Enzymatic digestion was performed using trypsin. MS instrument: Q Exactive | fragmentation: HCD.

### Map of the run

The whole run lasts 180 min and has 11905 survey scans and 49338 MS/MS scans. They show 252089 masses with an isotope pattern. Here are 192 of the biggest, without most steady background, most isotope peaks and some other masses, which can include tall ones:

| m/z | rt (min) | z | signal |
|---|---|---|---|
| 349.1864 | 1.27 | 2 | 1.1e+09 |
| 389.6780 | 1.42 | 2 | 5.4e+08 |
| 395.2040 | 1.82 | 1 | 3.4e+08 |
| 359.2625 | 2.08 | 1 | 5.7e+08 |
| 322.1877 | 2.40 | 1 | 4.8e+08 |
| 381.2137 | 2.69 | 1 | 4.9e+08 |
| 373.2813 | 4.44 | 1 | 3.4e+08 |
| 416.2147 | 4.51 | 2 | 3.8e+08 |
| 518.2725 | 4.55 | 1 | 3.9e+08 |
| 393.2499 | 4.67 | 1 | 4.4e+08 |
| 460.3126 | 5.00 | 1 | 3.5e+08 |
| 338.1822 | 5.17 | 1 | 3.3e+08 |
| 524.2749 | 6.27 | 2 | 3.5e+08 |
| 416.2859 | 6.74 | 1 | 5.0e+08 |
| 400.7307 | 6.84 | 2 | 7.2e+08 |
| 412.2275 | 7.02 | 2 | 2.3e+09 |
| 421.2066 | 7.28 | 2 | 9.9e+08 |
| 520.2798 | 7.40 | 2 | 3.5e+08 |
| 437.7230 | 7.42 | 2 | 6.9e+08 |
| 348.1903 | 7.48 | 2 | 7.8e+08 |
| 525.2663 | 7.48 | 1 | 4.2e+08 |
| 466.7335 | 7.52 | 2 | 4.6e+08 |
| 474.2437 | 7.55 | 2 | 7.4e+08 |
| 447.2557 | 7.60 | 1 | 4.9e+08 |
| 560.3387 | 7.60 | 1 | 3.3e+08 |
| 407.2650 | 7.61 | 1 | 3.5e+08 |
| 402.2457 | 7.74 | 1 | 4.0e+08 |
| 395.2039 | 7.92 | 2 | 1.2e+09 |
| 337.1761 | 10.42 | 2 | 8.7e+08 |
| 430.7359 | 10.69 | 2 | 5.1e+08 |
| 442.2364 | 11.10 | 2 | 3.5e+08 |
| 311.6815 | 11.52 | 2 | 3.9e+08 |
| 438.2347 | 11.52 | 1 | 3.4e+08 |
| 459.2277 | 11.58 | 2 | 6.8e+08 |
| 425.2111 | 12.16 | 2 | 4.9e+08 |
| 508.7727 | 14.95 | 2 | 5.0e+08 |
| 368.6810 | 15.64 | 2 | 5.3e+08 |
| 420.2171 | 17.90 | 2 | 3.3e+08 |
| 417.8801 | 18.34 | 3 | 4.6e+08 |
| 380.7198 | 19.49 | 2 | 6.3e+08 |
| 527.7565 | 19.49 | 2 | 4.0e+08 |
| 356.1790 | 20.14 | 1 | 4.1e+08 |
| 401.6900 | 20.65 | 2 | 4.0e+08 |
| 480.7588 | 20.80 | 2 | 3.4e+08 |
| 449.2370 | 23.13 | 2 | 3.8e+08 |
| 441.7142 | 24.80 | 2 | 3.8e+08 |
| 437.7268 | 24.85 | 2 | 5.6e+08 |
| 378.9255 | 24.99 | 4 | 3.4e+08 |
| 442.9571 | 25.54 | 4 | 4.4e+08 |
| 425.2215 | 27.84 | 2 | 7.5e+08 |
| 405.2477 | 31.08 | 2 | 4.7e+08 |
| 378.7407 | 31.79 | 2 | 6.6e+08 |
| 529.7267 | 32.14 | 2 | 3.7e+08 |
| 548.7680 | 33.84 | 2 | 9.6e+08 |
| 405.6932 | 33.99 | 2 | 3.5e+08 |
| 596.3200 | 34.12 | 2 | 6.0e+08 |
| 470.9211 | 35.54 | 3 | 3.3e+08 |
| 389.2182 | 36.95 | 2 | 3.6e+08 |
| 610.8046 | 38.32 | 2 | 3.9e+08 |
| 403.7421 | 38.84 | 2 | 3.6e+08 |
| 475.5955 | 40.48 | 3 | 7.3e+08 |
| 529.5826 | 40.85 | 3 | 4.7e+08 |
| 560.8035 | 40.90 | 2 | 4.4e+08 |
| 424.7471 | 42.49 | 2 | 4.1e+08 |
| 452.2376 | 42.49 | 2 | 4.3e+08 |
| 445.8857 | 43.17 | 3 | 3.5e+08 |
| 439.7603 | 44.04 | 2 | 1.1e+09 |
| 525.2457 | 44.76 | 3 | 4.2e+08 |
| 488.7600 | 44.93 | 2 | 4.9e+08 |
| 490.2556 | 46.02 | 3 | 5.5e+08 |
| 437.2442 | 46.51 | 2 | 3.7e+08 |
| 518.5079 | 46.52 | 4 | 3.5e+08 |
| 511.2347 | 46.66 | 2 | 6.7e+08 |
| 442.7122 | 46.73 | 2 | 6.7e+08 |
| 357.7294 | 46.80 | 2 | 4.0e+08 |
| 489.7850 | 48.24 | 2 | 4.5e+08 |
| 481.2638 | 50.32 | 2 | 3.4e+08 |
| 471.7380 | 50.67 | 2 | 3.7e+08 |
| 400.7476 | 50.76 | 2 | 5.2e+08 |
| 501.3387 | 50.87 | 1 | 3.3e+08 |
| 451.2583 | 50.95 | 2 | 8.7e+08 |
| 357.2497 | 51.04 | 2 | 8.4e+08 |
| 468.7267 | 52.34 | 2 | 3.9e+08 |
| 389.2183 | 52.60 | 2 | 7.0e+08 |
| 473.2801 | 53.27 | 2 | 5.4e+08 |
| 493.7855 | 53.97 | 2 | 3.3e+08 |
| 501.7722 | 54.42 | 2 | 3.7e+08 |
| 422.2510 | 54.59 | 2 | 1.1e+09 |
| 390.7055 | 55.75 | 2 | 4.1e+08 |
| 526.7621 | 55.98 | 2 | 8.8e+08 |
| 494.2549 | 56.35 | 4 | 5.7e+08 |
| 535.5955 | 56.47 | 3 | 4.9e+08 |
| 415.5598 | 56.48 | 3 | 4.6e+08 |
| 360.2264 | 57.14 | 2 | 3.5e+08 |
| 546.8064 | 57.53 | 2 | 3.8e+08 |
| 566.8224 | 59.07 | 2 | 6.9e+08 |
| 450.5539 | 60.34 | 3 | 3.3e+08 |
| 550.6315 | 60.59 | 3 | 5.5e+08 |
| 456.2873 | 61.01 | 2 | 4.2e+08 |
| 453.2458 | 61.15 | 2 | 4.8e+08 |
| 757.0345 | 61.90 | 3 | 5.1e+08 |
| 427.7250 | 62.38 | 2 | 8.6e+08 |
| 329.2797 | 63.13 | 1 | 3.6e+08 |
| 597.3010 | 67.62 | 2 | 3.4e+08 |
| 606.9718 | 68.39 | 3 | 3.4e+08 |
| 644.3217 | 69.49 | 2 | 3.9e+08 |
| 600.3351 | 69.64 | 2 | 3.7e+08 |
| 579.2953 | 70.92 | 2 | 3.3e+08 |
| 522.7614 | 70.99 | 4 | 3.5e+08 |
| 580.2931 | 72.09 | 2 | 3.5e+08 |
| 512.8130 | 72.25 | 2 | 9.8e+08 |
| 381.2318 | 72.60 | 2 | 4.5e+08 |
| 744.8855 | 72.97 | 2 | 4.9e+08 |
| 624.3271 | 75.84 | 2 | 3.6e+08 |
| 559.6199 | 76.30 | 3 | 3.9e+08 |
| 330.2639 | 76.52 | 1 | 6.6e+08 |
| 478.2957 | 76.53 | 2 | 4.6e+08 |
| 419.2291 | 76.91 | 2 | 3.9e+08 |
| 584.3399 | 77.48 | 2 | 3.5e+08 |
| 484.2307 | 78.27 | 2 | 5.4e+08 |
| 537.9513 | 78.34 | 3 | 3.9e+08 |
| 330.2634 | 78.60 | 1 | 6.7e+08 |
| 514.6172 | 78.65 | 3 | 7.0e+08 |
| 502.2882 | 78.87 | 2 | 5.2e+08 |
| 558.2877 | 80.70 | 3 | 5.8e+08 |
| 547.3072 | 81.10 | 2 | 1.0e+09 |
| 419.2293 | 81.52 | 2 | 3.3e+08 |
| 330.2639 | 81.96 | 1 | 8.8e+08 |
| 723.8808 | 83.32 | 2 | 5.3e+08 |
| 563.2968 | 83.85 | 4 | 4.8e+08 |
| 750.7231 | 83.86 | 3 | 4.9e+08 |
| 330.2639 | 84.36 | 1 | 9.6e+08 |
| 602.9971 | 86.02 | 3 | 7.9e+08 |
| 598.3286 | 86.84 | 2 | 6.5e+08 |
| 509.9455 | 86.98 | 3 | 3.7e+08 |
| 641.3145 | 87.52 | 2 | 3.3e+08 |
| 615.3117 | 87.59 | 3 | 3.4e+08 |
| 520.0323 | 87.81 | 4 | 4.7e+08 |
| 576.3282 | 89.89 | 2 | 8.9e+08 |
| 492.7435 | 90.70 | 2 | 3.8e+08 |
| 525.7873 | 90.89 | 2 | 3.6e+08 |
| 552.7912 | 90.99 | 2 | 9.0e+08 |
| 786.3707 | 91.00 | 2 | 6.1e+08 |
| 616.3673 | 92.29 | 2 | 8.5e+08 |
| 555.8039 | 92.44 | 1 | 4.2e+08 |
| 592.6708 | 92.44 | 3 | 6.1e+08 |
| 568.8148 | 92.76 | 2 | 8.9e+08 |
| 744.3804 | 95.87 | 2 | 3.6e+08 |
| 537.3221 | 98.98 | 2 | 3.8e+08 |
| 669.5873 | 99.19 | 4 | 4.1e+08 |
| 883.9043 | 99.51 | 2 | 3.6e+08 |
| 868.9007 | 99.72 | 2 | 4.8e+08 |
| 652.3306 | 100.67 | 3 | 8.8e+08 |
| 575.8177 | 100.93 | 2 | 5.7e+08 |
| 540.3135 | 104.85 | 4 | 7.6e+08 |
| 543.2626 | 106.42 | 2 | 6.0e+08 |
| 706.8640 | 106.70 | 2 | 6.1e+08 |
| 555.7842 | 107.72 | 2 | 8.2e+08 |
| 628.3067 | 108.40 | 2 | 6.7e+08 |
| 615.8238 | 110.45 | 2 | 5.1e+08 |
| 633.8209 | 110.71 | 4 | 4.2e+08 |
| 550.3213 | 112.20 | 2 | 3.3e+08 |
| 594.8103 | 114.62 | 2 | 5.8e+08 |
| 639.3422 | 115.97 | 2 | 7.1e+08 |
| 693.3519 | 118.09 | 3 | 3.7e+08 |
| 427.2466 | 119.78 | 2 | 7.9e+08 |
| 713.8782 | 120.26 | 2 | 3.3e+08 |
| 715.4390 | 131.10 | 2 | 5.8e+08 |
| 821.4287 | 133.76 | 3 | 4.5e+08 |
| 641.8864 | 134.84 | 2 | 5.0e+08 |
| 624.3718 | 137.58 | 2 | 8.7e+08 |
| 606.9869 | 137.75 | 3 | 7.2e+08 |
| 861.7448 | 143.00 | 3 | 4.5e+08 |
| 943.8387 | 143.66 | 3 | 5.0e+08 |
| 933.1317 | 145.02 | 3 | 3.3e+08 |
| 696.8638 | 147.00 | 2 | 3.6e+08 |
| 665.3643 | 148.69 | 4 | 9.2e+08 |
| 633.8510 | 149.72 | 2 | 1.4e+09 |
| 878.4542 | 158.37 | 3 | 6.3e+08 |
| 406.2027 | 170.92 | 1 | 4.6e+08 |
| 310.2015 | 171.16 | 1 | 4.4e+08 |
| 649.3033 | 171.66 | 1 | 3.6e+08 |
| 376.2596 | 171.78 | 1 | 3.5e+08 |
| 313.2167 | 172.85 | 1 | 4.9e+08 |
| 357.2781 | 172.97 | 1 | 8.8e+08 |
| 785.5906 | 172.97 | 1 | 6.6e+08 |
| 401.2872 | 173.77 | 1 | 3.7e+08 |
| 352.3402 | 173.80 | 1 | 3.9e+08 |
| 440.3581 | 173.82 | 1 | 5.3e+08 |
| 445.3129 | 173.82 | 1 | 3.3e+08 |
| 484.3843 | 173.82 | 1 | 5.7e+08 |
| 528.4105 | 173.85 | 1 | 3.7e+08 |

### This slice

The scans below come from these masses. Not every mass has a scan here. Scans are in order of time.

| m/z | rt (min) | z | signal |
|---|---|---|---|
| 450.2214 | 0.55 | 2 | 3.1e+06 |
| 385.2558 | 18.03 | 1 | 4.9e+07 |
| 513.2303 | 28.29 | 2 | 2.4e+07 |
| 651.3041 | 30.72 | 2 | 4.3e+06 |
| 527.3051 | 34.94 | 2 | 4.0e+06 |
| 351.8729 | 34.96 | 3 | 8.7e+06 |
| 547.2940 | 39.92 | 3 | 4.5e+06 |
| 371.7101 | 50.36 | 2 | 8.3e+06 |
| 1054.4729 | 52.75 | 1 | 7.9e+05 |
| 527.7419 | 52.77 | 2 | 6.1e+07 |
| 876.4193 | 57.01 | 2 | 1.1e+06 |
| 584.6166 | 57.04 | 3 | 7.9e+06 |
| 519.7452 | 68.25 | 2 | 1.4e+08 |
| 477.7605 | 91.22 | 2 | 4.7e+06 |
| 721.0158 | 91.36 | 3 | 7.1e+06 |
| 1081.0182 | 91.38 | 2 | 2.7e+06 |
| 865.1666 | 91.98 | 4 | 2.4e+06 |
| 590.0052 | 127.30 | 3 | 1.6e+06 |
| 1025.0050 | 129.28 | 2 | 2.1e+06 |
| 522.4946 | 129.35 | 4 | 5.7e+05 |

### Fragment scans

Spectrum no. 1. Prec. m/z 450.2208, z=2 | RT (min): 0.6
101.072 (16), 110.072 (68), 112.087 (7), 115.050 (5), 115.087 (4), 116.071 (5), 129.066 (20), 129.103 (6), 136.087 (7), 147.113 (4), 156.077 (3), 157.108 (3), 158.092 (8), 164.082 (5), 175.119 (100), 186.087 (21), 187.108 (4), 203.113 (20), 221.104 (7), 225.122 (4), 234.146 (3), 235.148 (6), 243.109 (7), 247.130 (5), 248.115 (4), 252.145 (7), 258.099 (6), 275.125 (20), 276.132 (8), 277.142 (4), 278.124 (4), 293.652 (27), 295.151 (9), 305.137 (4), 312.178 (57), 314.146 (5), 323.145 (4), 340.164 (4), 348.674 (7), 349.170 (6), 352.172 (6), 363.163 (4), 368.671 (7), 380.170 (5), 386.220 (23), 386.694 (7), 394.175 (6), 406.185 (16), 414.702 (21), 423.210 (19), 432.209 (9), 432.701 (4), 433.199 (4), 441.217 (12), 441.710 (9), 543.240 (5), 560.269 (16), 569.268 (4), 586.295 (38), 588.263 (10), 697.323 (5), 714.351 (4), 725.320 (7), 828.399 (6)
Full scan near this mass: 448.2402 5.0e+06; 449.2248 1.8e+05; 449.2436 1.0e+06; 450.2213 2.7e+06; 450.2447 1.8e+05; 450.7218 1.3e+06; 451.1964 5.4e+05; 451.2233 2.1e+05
Identified fragments: y1 +R (175.119) | y2 +H (312.178) | y4 +HH (586.295) | y4^2 (293.652) | y5 +Q (714.351) | y7 +GG (828.399) | y7^2 (414.702) | b2 +AG (129.066) | b3 +G (186.087) | b4 +Q (314.146) | b6 +HH (588.263) | b7 +H (725.320) | b7^2 (363.163) | y1-H2O (157.108) | y2-NH3 (295.151) | y3-NH3 (432.209) | y4-NH3 (569.268) | y5-NH3 (697.323) | y5-NH3^2 (349.170) | y7-NH3^2 (406.185) | b5-H2O (433.199) | a2 (101.072) | a3 (158.092) | a6 (560.269) | prec-H2O^2 (441.217) | prec-NH3^2 (441.710) | internal GG (115.050) | internal GGQ (243.109) | internal HH-CO (247.130) | internal HH (275.125) | internal GQH (323.145) | internal GGQH (380.170) | Imm-H (110.072) | Imm-R-NH3 (112.087)
Best candidate: AGGQHHHR (98%)

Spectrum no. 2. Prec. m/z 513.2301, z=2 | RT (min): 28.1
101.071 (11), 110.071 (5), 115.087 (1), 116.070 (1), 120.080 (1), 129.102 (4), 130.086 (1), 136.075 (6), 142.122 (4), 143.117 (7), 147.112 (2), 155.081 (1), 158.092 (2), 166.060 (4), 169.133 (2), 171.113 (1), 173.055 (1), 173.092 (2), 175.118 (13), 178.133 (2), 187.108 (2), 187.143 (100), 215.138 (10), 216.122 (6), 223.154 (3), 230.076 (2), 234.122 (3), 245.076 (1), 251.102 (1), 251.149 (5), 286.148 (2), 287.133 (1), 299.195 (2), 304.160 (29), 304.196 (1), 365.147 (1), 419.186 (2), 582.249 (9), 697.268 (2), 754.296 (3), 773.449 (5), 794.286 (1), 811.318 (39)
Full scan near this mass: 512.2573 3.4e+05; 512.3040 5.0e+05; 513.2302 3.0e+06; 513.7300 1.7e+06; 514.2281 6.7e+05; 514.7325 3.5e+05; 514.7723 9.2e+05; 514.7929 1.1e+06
Identified fragments: no ion series assigned
Best candidate: no peptide assigned

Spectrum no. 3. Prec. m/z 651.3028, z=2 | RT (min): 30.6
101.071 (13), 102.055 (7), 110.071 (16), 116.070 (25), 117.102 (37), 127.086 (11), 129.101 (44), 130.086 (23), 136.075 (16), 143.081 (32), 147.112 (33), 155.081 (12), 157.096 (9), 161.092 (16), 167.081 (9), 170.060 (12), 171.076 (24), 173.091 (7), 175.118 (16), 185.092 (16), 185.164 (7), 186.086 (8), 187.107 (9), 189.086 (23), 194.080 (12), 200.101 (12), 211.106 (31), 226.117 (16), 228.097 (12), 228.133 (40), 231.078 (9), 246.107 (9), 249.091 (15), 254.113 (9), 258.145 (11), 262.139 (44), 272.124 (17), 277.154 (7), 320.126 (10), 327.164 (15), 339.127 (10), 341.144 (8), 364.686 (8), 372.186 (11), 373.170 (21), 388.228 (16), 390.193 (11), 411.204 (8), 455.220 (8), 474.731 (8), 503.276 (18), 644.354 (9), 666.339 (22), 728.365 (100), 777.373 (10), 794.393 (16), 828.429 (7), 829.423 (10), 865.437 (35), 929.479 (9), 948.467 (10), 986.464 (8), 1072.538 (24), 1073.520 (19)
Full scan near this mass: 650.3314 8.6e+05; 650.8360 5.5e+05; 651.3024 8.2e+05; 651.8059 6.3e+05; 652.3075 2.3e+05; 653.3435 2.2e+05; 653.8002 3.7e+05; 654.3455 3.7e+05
Identified fragments: y1 +K (147.112) | y2 +D (262.139) | y3 +Q (390.193) | y4 +L (503.276) | y5 +Y (666.339) | y6 +Q (794.393) | y7 +A (865.437) | b2 +ST (189.086) | y1-H2O (129.101) | y1-NH3 (130.086) | y3-H2O (372.186) | y3-NH3 (373.170) | y6-NH3 (777.373) | y8-CH4SO (948.467) | b2-H2O (171.076) | b3-H2O (272.124) | a2 (161.092) | internal TM(ox)A (320.126) | Imm-Q (101.071) | Imm-Y (136.075)
Best candidate: STTM(ox)AQYLQDK (99%)

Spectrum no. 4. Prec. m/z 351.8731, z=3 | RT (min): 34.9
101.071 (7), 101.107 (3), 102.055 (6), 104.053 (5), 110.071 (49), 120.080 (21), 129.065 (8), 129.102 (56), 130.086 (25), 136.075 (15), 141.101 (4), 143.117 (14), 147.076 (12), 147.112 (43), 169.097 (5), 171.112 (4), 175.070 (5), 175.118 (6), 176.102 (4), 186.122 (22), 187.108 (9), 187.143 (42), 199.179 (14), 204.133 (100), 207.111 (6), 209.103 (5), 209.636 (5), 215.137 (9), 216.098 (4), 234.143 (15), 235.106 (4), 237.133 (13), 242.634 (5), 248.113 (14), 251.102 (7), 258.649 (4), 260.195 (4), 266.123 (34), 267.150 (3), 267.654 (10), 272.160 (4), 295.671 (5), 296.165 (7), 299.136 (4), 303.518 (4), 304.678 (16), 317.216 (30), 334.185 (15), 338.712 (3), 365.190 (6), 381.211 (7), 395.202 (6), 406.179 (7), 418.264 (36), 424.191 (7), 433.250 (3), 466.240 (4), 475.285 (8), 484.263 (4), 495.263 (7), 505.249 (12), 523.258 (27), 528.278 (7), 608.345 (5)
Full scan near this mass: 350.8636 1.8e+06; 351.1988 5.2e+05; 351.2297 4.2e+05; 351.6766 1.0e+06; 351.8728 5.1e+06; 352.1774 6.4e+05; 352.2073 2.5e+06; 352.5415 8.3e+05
Identified fragments: y1 +K (147.112) | y2 +G (204.133) | y3 +L (317.216) | y4 +T (418.264) | y4^2 (209.636) | b2 +GA (129.065) | b3 +H (266.123) | b4 +V (365.190) | b5 +T (466.240) | b6 +G (523.258) | y1-H2O (129.102) | y1-NH3 (130.086) | y2-H2O (186.122) | y2-NH3 (187.108) | b3-H2O (248.113) | b6-H2O (505.249) | a2 (101.071) | a6 (495.263) | internal GI-CO (143.117) | internal GI (171.112) | internal IT-CO (187.143) | internal AH (209.103) | internal IT (215.137) | internal HV (237.133) | internal TGI (272.160) | internal HVTG (395.202) | Imm-K (101.107) | Imm-H (110.071)
Best candidate: GAHVTGITLGK (99%)

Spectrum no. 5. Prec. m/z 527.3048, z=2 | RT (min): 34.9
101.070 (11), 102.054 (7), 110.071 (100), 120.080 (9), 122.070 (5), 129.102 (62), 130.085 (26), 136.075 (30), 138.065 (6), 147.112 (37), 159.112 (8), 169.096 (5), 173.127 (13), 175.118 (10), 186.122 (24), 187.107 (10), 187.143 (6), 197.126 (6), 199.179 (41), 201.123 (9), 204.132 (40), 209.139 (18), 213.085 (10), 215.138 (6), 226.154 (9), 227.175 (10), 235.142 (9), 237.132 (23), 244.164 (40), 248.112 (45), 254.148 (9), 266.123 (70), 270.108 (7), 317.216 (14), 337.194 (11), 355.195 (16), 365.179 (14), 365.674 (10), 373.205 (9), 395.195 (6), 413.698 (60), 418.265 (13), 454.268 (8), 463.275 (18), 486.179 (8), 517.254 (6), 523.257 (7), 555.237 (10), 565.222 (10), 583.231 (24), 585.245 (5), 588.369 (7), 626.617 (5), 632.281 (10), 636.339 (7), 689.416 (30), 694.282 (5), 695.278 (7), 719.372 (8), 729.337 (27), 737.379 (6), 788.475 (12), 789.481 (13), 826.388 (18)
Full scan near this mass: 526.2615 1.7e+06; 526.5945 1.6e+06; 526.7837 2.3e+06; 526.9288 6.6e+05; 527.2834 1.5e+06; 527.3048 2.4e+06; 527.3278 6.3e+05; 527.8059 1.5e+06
Same neutral mass as scan 4, at another charge and at about the same time. Shared peaks include that scan's b3, b6, y1, y2, y3 and y4.
Identified fragments: y1 +K (147.112) | y2 +G (204.132) | y3 +L (317.216) | y4 +T (418.265) | y6 +GI (588.369) | y7 +T (689.416) | y8 +V (788.475) | y9^2 +H (463.275) | b3 +GAH (266.123) | b6 +VTG (523.257) | b7 +I (636.339) | b8 +T (737.379) | y1-H2O (129.102) | y1-NH3 (130.085) | y2-H2O (186.122) | y2-NH3 (187.107) | y9-H2O^2 (454.268) | b3-H2O (248.112) | b8-H2O (719.372) | a2 (101.070) | internal VT-CO (173.127) | internal IT-CO (187.143) | internal IT-H2O (197.126) | internal VT (201.123) | internal HV-CO (209.139) | internal IT (215.138) | internal HV (237.132) | internal TGIT (373.205) | Imm-H (110.071)
Best candidate: GAHVTGITLGK (99%)

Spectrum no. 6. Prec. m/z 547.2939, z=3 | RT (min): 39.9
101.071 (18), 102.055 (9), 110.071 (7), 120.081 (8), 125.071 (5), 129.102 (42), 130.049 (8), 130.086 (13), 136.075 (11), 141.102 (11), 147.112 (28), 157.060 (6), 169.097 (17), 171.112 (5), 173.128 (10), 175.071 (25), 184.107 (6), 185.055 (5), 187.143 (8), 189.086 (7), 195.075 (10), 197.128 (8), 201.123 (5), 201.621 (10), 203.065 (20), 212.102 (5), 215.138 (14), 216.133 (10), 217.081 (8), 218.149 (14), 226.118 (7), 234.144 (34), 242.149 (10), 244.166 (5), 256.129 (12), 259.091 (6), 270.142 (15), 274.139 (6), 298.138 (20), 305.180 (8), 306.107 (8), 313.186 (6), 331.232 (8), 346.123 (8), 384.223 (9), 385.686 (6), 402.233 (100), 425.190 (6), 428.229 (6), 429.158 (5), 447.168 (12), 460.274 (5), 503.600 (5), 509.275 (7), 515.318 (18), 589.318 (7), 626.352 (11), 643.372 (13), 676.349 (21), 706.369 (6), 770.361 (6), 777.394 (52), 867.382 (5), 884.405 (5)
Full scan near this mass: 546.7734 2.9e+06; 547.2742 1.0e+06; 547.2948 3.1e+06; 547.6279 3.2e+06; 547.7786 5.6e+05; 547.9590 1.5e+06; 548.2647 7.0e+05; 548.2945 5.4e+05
Identified fragments: y1 +K (147.112) | y2 +S (234.144) | y3 +A (305.180) | y4 +P (402.233) | y4^2 (201.621) | y5 +I (515.318) | y6 +Q (643.372) | y13^3 (509.275) | b2 +NP (212.102) | b7 (884.405) | y1-H2O (129.102) | y1-NH3 (130.086) | y2-H2O (216.133) | y4-H2O (384.223) | y6-NH3 (626.352) | y6-H2O^2 (313.186) | y12-NH3^2 (706.369) | b2-NH3 (195.075) | b7-NH3 (867.382) | a2 (184.107) | internal PAS (256.129) | internal PQTK(cam)EE (770.361) | Imm-Q (101.071) | Imm-E (102.055)
Best candidate: NPQTK(cam)EEIQIPASK (70%)

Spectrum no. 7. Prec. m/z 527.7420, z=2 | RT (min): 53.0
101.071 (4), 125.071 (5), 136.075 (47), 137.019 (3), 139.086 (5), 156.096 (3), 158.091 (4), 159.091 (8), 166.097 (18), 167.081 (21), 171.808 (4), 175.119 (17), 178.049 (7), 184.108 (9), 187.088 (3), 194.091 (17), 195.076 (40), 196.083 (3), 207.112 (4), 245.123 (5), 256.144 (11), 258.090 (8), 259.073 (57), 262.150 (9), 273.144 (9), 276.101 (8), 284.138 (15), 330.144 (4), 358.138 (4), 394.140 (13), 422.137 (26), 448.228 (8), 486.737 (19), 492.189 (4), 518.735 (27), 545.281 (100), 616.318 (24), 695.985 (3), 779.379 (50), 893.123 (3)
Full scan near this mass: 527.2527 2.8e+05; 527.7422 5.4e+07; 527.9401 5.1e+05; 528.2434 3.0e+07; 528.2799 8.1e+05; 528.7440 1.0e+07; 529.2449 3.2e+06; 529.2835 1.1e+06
Identified fragments: y1 +R (175.119) | y2 +S (262.150) | y3 +W (448.228) | y4 +P (545.281) | y4^2 (273.144) | y5 +A (616.318) | y6 +Y (779.379) | b2 +QM(ox) (276.101) | y1-NH3 (158.091) | y2-NH3 (245.123) | b2-H2O (258.090) | b2-NH3 (259.073) | b3-NH3 (422.137) | b4-H2O (492.189) | a1 (101.071) | prec-H2O^2 (518.735) | internal PW-CO (256.144) | internal PW (284.138) | Imm-Y (136.075) | Imm-W (159.091)
Best candidate: QM(ox)YAPWSR (99%)

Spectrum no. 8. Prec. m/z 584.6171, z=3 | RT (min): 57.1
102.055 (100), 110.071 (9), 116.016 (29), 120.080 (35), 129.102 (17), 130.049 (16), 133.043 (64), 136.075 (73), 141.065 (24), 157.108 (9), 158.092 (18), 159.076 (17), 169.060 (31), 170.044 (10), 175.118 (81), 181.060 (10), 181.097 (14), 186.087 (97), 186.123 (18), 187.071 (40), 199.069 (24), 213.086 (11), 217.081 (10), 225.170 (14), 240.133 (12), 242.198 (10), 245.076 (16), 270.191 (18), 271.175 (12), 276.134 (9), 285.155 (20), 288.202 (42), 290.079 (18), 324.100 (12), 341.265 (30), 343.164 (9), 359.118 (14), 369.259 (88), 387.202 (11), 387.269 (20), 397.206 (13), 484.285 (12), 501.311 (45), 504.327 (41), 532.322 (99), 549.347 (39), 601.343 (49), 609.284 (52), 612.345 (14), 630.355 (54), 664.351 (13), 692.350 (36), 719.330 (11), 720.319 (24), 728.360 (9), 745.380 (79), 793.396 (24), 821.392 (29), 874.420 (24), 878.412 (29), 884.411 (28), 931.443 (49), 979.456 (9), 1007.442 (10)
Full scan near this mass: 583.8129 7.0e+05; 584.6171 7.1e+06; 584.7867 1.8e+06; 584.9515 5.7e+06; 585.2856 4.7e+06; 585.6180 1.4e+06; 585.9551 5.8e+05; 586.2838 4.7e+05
Identified fragments: y1 +R (175.118) | y2 +L (288.202) | y3 +V (387.269) | y4 +N (501.311) | y5 +E (630.355) | y6 +D (745.380) | y7 +E (874.420) | y8 +G (931.443) | b2 +RI (270.191) | b3 +V (369.259) | b4 +Y (532.322) | b5 +C(cam) (692.350) | b6 +E (821.392) | b7 +G (878.412) | y1-H2O (157.108) | y1-NH3 (158.092) | y2-NH3 (271.175) | y4-NH3 (484.285) | y5-H2O (612.345) | y6-NH3 (728.360) | a2 (242.198) | a3 (341.265) | a4 (504.327) | a6 (793.396) | internal EG-CO (159.076) | internal EG-H2O (169.060) | internal EG (187.071) | internal ED-CO (217.081) | internal ED (245.076) | internal C(cam)E (290.079) | internal YC(cam) (324.100) | internal DEN (359.118) | Imm-E (102.055) | Imm-C(cam) (133.043) | Imm-Y (136.075)
Best candidate: RIVYC(cam)EGEDENVLR (99%)

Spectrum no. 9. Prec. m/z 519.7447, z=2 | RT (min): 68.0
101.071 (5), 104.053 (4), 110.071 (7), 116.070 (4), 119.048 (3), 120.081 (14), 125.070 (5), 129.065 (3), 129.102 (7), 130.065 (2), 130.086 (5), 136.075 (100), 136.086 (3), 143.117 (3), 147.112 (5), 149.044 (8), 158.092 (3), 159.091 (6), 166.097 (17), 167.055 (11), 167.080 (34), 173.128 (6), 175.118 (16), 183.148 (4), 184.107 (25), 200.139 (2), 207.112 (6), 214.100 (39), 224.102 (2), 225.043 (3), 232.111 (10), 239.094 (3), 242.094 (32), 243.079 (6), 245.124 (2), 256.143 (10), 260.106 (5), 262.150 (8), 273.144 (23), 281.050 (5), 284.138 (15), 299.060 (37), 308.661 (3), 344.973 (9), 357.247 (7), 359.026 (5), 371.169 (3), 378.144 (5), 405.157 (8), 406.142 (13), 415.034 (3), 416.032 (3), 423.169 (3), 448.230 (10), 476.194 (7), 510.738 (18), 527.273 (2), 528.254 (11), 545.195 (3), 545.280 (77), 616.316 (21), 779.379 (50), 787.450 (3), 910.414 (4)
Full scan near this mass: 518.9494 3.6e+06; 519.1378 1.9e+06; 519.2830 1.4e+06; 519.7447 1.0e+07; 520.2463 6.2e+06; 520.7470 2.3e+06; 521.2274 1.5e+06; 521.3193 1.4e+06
Compared with scan 7, this peptide measures about 15.99 Da lighter. Shared peaks include scan 7's y1, y2, y3, y4, y4^2, y5 and y6. Shifted by that mass: that scan's b2 to 260.106.
Identified fragments: y1 +R (175.118) | y2 +S (262.150) | y3 +W (448.230) | y4 +P (545.280) | y4^2 (273.144) | y5 +A (616.316) | y5^2 (308.661) | y6 +Y (779.379) | y7 +M (910.414) | b2 +QM (260.106) | b3 +Y (423.169) | y1-NH3 (158.092) | y2-NH3 (245.124) | y4-H2O (527.273) | y4-NH3 (528.254) | b2-H2O (242.094) | b2-NH3 (243.079) | b3-H2O (405.157) | b3-NH3 (406.142) | b4-H2O (476.194) | a1 (101.071) | a2 (232.111) | prec-H2O^2 (510.738) | internal PW-CO (256.143) | internal PW (284.138) | internal PWS (371.169) | Imm-M (104.053) | Imm-Y (136.075) | Imm-W (159.091)
Best candidate: QMYAPWSR (99%)

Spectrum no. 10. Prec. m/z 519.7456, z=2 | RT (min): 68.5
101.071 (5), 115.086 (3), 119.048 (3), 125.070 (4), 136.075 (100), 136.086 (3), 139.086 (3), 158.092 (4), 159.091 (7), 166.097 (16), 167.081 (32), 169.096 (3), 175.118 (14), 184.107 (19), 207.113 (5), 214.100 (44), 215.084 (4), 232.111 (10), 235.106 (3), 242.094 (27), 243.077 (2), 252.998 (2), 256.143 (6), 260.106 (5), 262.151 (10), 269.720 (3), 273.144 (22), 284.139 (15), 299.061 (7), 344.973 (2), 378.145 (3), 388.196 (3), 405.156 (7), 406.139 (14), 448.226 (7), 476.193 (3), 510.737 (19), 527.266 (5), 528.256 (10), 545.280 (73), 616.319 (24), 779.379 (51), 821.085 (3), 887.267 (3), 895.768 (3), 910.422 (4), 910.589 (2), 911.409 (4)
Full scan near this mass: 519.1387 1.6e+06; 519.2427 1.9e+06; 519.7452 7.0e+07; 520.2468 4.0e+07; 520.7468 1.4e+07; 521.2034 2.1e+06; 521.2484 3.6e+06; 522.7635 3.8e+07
The same precursor as scan 9. Shared peaks include scan 9's y1, y2, y3, y4, y4^2, y5, y6 and y7.
Identified fragments: y1 +R (175.118) | y2 +S (262.151) | y3 +W (448.226) | y4 +P (545.280) | y4^2 (273.144) | y5 +A (616.319) | y6 +Y (779.379) | y7 +M (910.422) | b2 +QM (260.106) | y1-NH3 (158.092) | y4-H2O (527.266) | y4-NH3 (528.256) | b2-H2O (242.094) | b2-NH3 (243.077) | b3-H2O (405.156) | b3-NH3 (406.139) | b4-H2O (476.193) | a1 (101.071) | a2 (232.111) | prec-H2O^2 (510.737) | internal AP (169.096) | internal YA-CO (207.113) | internal YA (235.106) | internal PW-CO (256.143) | internal PW (284.139) | Imm-Y (136.075) | Imm-W (159.091)
Best candidate: QMYAPWSR (99%)

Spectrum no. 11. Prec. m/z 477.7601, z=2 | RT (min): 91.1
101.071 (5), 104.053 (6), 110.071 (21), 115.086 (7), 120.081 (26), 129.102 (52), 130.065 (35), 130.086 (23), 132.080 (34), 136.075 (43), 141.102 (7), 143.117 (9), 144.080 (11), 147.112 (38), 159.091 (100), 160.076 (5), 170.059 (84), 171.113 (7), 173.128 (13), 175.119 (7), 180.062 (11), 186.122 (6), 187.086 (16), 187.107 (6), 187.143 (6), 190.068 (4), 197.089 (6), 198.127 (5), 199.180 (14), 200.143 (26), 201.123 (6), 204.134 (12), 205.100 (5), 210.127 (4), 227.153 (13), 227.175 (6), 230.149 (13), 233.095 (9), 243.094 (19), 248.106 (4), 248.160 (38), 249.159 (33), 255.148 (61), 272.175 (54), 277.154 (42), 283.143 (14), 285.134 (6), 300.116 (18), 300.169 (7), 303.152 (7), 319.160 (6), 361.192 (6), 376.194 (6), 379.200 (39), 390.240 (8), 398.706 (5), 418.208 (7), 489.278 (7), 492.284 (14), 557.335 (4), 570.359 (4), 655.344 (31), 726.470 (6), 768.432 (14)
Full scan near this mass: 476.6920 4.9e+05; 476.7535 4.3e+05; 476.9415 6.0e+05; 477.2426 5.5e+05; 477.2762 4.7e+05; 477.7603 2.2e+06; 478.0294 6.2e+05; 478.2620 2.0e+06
Identified fragments: y1 +K (147.112) | y2 +T (248.160) | y3 +M (379.200) | y4 +I (492.284) | y5 +Y (655.344) | y6 +L (768.432) | b2 +WL (300.169) | y1-H2O (129.102) | y1-NH3 (130.086) | y2-H2O (230.149) | y3-H2O (361.192) | a2 (272.175) | internal LYI (390.240) | Imm-M (104.053) | Imm-Y (136.075) | Imm-W (159.091)
Best candidate: WLYIMTK (99%)

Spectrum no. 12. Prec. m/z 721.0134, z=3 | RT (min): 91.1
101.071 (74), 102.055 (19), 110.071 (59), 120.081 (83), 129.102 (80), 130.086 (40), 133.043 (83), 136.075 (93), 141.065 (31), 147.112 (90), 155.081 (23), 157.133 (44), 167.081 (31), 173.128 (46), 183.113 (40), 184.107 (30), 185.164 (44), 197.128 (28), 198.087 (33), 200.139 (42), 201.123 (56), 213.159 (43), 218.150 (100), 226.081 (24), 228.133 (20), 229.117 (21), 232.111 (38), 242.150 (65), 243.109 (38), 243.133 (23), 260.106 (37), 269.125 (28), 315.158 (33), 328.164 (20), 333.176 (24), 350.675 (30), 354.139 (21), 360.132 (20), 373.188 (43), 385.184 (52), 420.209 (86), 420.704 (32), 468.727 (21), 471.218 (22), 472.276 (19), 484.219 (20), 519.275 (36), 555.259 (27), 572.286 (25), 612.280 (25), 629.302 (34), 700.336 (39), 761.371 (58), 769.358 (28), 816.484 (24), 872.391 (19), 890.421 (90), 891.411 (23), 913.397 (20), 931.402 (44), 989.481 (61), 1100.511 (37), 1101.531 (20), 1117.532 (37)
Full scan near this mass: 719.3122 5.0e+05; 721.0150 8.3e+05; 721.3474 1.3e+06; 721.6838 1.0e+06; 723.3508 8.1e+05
Identified fragments: y1 +K (147.112) | y2 +A (218.150) | y3 +D (333.176) | y4 +S (420.209) | y5 +V (519.275) | y7 +NQ (761.371) | y8 +E (890.421) | y9 +V (989.481) | y10 +Q (1117.532) | b2 +QM (260.106) | b3 +I (373.188) | b5 +QA (572.286) | b6 +G (629.302) | b7 +A (700.336) | b9 +C(cam)A (931.402) | y1-H2O (129.102) | y1-NH3 (130.086) | y2-H2O (200.139) | y2-NH3 (201.123) | y10-NH3 (1100.511) | b4-NH3 (484.219) | b5-NH3 (555.259) | b6-NH3 (612.280) | b9-H2O (913.397) | a1 (101.071) | a2 (232.111) | internal QV (228.133) | internal VE (229.117) | internal IQ (242.150) | internal NQ (243.109) | internal AGAC(cam) (360.132) | internal QVEN (471.218) | Imm-E (102.055) | Imm-C(cam) (133.043)
Best candidate: QMIQAGAC(cam)AIQVENQVSDAK (99%)

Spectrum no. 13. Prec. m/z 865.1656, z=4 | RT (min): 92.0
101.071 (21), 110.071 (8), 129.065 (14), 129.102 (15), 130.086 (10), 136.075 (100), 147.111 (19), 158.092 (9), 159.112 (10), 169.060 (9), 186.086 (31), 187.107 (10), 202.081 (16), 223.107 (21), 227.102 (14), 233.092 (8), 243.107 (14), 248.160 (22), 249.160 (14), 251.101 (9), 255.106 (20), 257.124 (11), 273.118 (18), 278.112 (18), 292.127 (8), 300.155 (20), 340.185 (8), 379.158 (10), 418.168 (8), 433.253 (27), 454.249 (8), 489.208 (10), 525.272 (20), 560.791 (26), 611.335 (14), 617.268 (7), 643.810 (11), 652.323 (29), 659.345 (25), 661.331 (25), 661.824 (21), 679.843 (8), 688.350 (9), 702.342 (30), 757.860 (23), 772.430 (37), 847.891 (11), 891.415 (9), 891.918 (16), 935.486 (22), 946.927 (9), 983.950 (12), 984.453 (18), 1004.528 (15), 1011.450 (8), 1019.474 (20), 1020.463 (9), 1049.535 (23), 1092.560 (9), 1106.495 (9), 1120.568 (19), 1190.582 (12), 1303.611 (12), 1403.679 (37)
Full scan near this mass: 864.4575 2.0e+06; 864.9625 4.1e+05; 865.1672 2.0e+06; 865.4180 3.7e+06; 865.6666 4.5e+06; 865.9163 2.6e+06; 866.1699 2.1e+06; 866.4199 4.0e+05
Identified fragments: y1 +K (147.111) | y2 +T (248.160) | y5 +YSL (611.335) | y9 (1106.495) | y12 +PSL (1403.679) | y12^2 (702.342) | y14^2 +YQ (847.891) | y15^2 +S (891.415) | y17^2 +GQ (983.950) | y18^2 +A (1019.474) | b3 +IYR (433.253) | b5 +PE (659.345) | b6 +I (772.430) | b7 +Y (935.486) | b8 +N (1049.535) | b8^2 (525.272) | b9 +A (1120.568) | b9^2 (560.791) | b11^2 +NS (661.331) | y1-H2O (129.102) | y1-NH3 (130.086) | y13-NH3^2 (757.860) | y16-NH3^2 (946.927) | b11-H2O (1303.611) | b11-H2O^2 (652.323) | a2 (249.160) | internal AG (129.065) | internal NA-CO (158.092) | internal SV-CO (159.112) | internal NA (186.086) | internal SV (187.107) | internal NS (202.081) | internal SY-CO (223.107) | internal PE (227.102) | internal SY-H2O (233.092) | internal SY (251.101) | internal ANS-H2O (255.106) | internal AGQ (257.124) | internal ANS (273.118) | internal YN (278.112) | internal YQ (292.127) | internal PEI (340.185) | internal QSY (379.158) | Imm-Q (101.071) | Imm-H (110.071) | Imm-Y (136.075) | y15^2 13C (891.918) | y17^2 13C (984.453)
Best candidate: IYRPEIYNANSVAGQSYQPSLNHEDYSLTK (99%)

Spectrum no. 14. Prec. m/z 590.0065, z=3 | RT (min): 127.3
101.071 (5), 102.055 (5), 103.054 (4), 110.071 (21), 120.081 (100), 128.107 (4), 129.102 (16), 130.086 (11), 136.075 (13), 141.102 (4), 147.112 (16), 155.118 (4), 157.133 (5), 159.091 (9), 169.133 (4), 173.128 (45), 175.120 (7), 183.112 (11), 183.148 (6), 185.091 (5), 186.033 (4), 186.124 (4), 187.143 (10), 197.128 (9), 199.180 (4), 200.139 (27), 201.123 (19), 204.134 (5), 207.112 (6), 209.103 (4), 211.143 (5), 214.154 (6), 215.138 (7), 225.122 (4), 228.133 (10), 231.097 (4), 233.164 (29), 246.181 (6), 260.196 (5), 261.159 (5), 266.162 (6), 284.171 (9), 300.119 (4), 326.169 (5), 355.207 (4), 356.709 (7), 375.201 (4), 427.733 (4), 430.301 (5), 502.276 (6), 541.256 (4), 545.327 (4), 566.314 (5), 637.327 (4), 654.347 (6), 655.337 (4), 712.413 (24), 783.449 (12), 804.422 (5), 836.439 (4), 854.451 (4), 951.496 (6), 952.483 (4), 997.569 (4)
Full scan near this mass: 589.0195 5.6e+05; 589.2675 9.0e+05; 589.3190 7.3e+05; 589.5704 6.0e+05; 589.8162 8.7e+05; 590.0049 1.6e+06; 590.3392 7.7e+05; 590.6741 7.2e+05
Identified fragments: y1 +K (147.112) | y2 +H (284.171) | y3 +A (355.207) | y4 +F (502.276) | y6 +PL (712.413) | y6^2 (356.709) | y7 +A (783.449) | y1-H2O (129.102) | y1-NH3 (130.086) | y2-H2O (266.162) | b2-NH3 (225.122) | b3-NH3 (326.169) | b5-H2O (541.256) | b6-H2O (654.347) | b8-H2O (854.451) | a1 (101.071) | a2 (214.154) | internal SL-CO (173.128) | internal SL-H2O (183.112) | internal PL-CO (183.148) | internal LT-CO (187.143) | internal LT-H2O (197.128) | internal SL (201.123) | internal AH (209.103) | internal PL (211.143) | internal LT (215.138) | internal TE (231.097) | internal LF-CO (233.164) | internal LF (261.159) | Imm-E (102.055) | Imm-H (110.071) | Imm-F (120.081)
Best candidate: QLTESLVTIAPLFAHK (90%)

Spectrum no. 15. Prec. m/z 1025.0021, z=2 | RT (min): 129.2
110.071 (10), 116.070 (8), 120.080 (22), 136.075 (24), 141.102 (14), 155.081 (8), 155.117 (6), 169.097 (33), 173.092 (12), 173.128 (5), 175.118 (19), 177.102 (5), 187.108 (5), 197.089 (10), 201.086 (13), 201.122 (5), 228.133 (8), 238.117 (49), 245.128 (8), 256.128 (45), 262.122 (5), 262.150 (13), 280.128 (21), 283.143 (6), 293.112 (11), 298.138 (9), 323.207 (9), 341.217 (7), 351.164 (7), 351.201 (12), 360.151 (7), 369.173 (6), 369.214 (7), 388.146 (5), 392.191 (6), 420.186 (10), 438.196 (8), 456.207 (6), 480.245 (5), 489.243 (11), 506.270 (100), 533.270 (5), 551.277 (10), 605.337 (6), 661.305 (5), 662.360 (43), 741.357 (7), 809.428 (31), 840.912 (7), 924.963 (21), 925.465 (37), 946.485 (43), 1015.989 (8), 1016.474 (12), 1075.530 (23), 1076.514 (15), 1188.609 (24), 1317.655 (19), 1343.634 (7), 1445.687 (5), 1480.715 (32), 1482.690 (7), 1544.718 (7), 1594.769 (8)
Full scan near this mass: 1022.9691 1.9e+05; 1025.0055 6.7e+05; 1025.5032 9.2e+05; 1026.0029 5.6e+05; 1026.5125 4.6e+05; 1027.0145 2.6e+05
Identified fragments: y1 +R (175.118) | y2 +S (262.150) | y4 +PF (506.270) | y5 +V (605.337) | y6 +G (662.360) | y7 +F (809.428) | y8 +H (946.485) | y9 +E (1075.530) | y10 +L (1188.609) | y11 +E (1317.655) | y12 +Y (1480.715) | y14^2 +SI (840.912) | y16^2 +PA (924.963) | b2 +EA (201.086) | b3 +P (298.138) | b4 +A (369.173) | b5 +S (456.207) | y3-NH3 (392.191) | y4-NH3 (489.243) | b3-H2O (280.128) | b4-H2O (351.164) | b5-H2O (438.196) | b6-H2O (551.277) | a2 (173.092) | prec-H2O^2 (1015.989) | internal AP-CO (141.102) | internal AP (169.097) | internal SI-CO (173.128) | internal SI (201.122) | internal PAS-H2O (238.117) | internal PF (245.128) | internal PAS (256.128) | internal YE (293.112) | internal PASI (369.214) | Imm-H (110.071) | Imm-F (120.080) | Imm-Y (136.075) | y16^2 13C (925.465)
Best candidate: EAPASIYELEHFGVPFSR (99%)

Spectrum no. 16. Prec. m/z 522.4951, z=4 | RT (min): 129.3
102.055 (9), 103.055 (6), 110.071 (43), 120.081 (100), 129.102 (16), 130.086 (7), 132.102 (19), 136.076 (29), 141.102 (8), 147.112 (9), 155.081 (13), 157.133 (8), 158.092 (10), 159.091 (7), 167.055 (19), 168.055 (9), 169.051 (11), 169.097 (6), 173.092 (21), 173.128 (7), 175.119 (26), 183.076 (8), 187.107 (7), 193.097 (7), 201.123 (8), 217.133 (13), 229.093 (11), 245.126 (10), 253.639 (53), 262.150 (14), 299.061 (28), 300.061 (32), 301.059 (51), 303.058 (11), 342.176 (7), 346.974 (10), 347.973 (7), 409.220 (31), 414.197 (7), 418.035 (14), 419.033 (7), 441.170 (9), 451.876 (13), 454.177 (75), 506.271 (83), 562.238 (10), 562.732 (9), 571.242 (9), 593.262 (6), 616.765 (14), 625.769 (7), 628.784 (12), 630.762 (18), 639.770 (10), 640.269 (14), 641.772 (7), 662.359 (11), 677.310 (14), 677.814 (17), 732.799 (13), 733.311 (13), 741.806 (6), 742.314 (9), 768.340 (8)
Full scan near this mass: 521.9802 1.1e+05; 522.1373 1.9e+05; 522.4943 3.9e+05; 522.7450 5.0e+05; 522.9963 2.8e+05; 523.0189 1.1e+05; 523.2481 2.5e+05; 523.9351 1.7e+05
Identified fragments: y1 +R (175.119) | y2 +S (262.150) | y3 +F (409.220) | y4 +P (506.271) | y4^2 (253.639) | y6 +GV (662.359) | b11^2 (639.770) | y1-NH3 (158.092) | y2-NH3 (245.126) | b2-H2O (183.076) | b11-H2O^2 (630.762) | a1 (102.055) | a2 (173.092) | internal AP-CO (141.102) | internal AP (169.097) | internal SI-CO (173.128) | internal SI (201.123) | Imm-H (110.071) | Imm-F (120.081) | Imm-Y (136.076) | b11^2 13C (640.269)
Best candidate: EAPASIYELEHFGVPFSR and a potassium ion in place of a proton (+37.956 Da), position not fixed by the fragments (40%)

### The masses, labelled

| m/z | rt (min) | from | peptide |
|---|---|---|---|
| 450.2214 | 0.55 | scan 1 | AGGQHHHR |
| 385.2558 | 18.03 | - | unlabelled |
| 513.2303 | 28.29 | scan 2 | unlabelled |
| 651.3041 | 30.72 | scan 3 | STTM(ox)AQYLQDK |
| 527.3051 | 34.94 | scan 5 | GAHVTGITLGK |
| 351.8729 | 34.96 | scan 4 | GAHVTGITLGK |
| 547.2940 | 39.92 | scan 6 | NPQTK(cam)EEIQIPASK (uncertain) |
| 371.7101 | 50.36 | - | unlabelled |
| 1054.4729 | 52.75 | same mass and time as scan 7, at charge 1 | QM(ox)YAPWSR |
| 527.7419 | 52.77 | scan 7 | QM(ox)YAPWSR |
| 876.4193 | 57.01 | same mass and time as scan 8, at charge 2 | RIVYC(cam)EGEDENVLR |
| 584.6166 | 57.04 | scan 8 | RIVYC(cam)EGEDENVLR |
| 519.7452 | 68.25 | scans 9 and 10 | QMYAPWSR |
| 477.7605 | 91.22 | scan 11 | WLYIMTK |
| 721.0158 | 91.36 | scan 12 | QMIQAGAC(cam)AIQVENQVSDAK |
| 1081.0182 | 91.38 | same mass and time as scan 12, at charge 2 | QMIQAGAC(cam)AIQVENQVSDAK |
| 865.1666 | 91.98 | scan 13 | IYRPEIYNANSVAGQSYQPSLNHEDYSLTK |
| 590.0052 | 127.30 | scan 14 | QLTESLVTIAPLFAHK |
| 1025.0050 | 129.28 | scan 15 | EAPASIYELEHFGVPFSR |
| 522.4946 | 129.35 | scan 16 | EAPASIYELEHFGVPFSR with a potassium ion in place of a proton (+37.956 Da) (unlocalised) (only a guess) |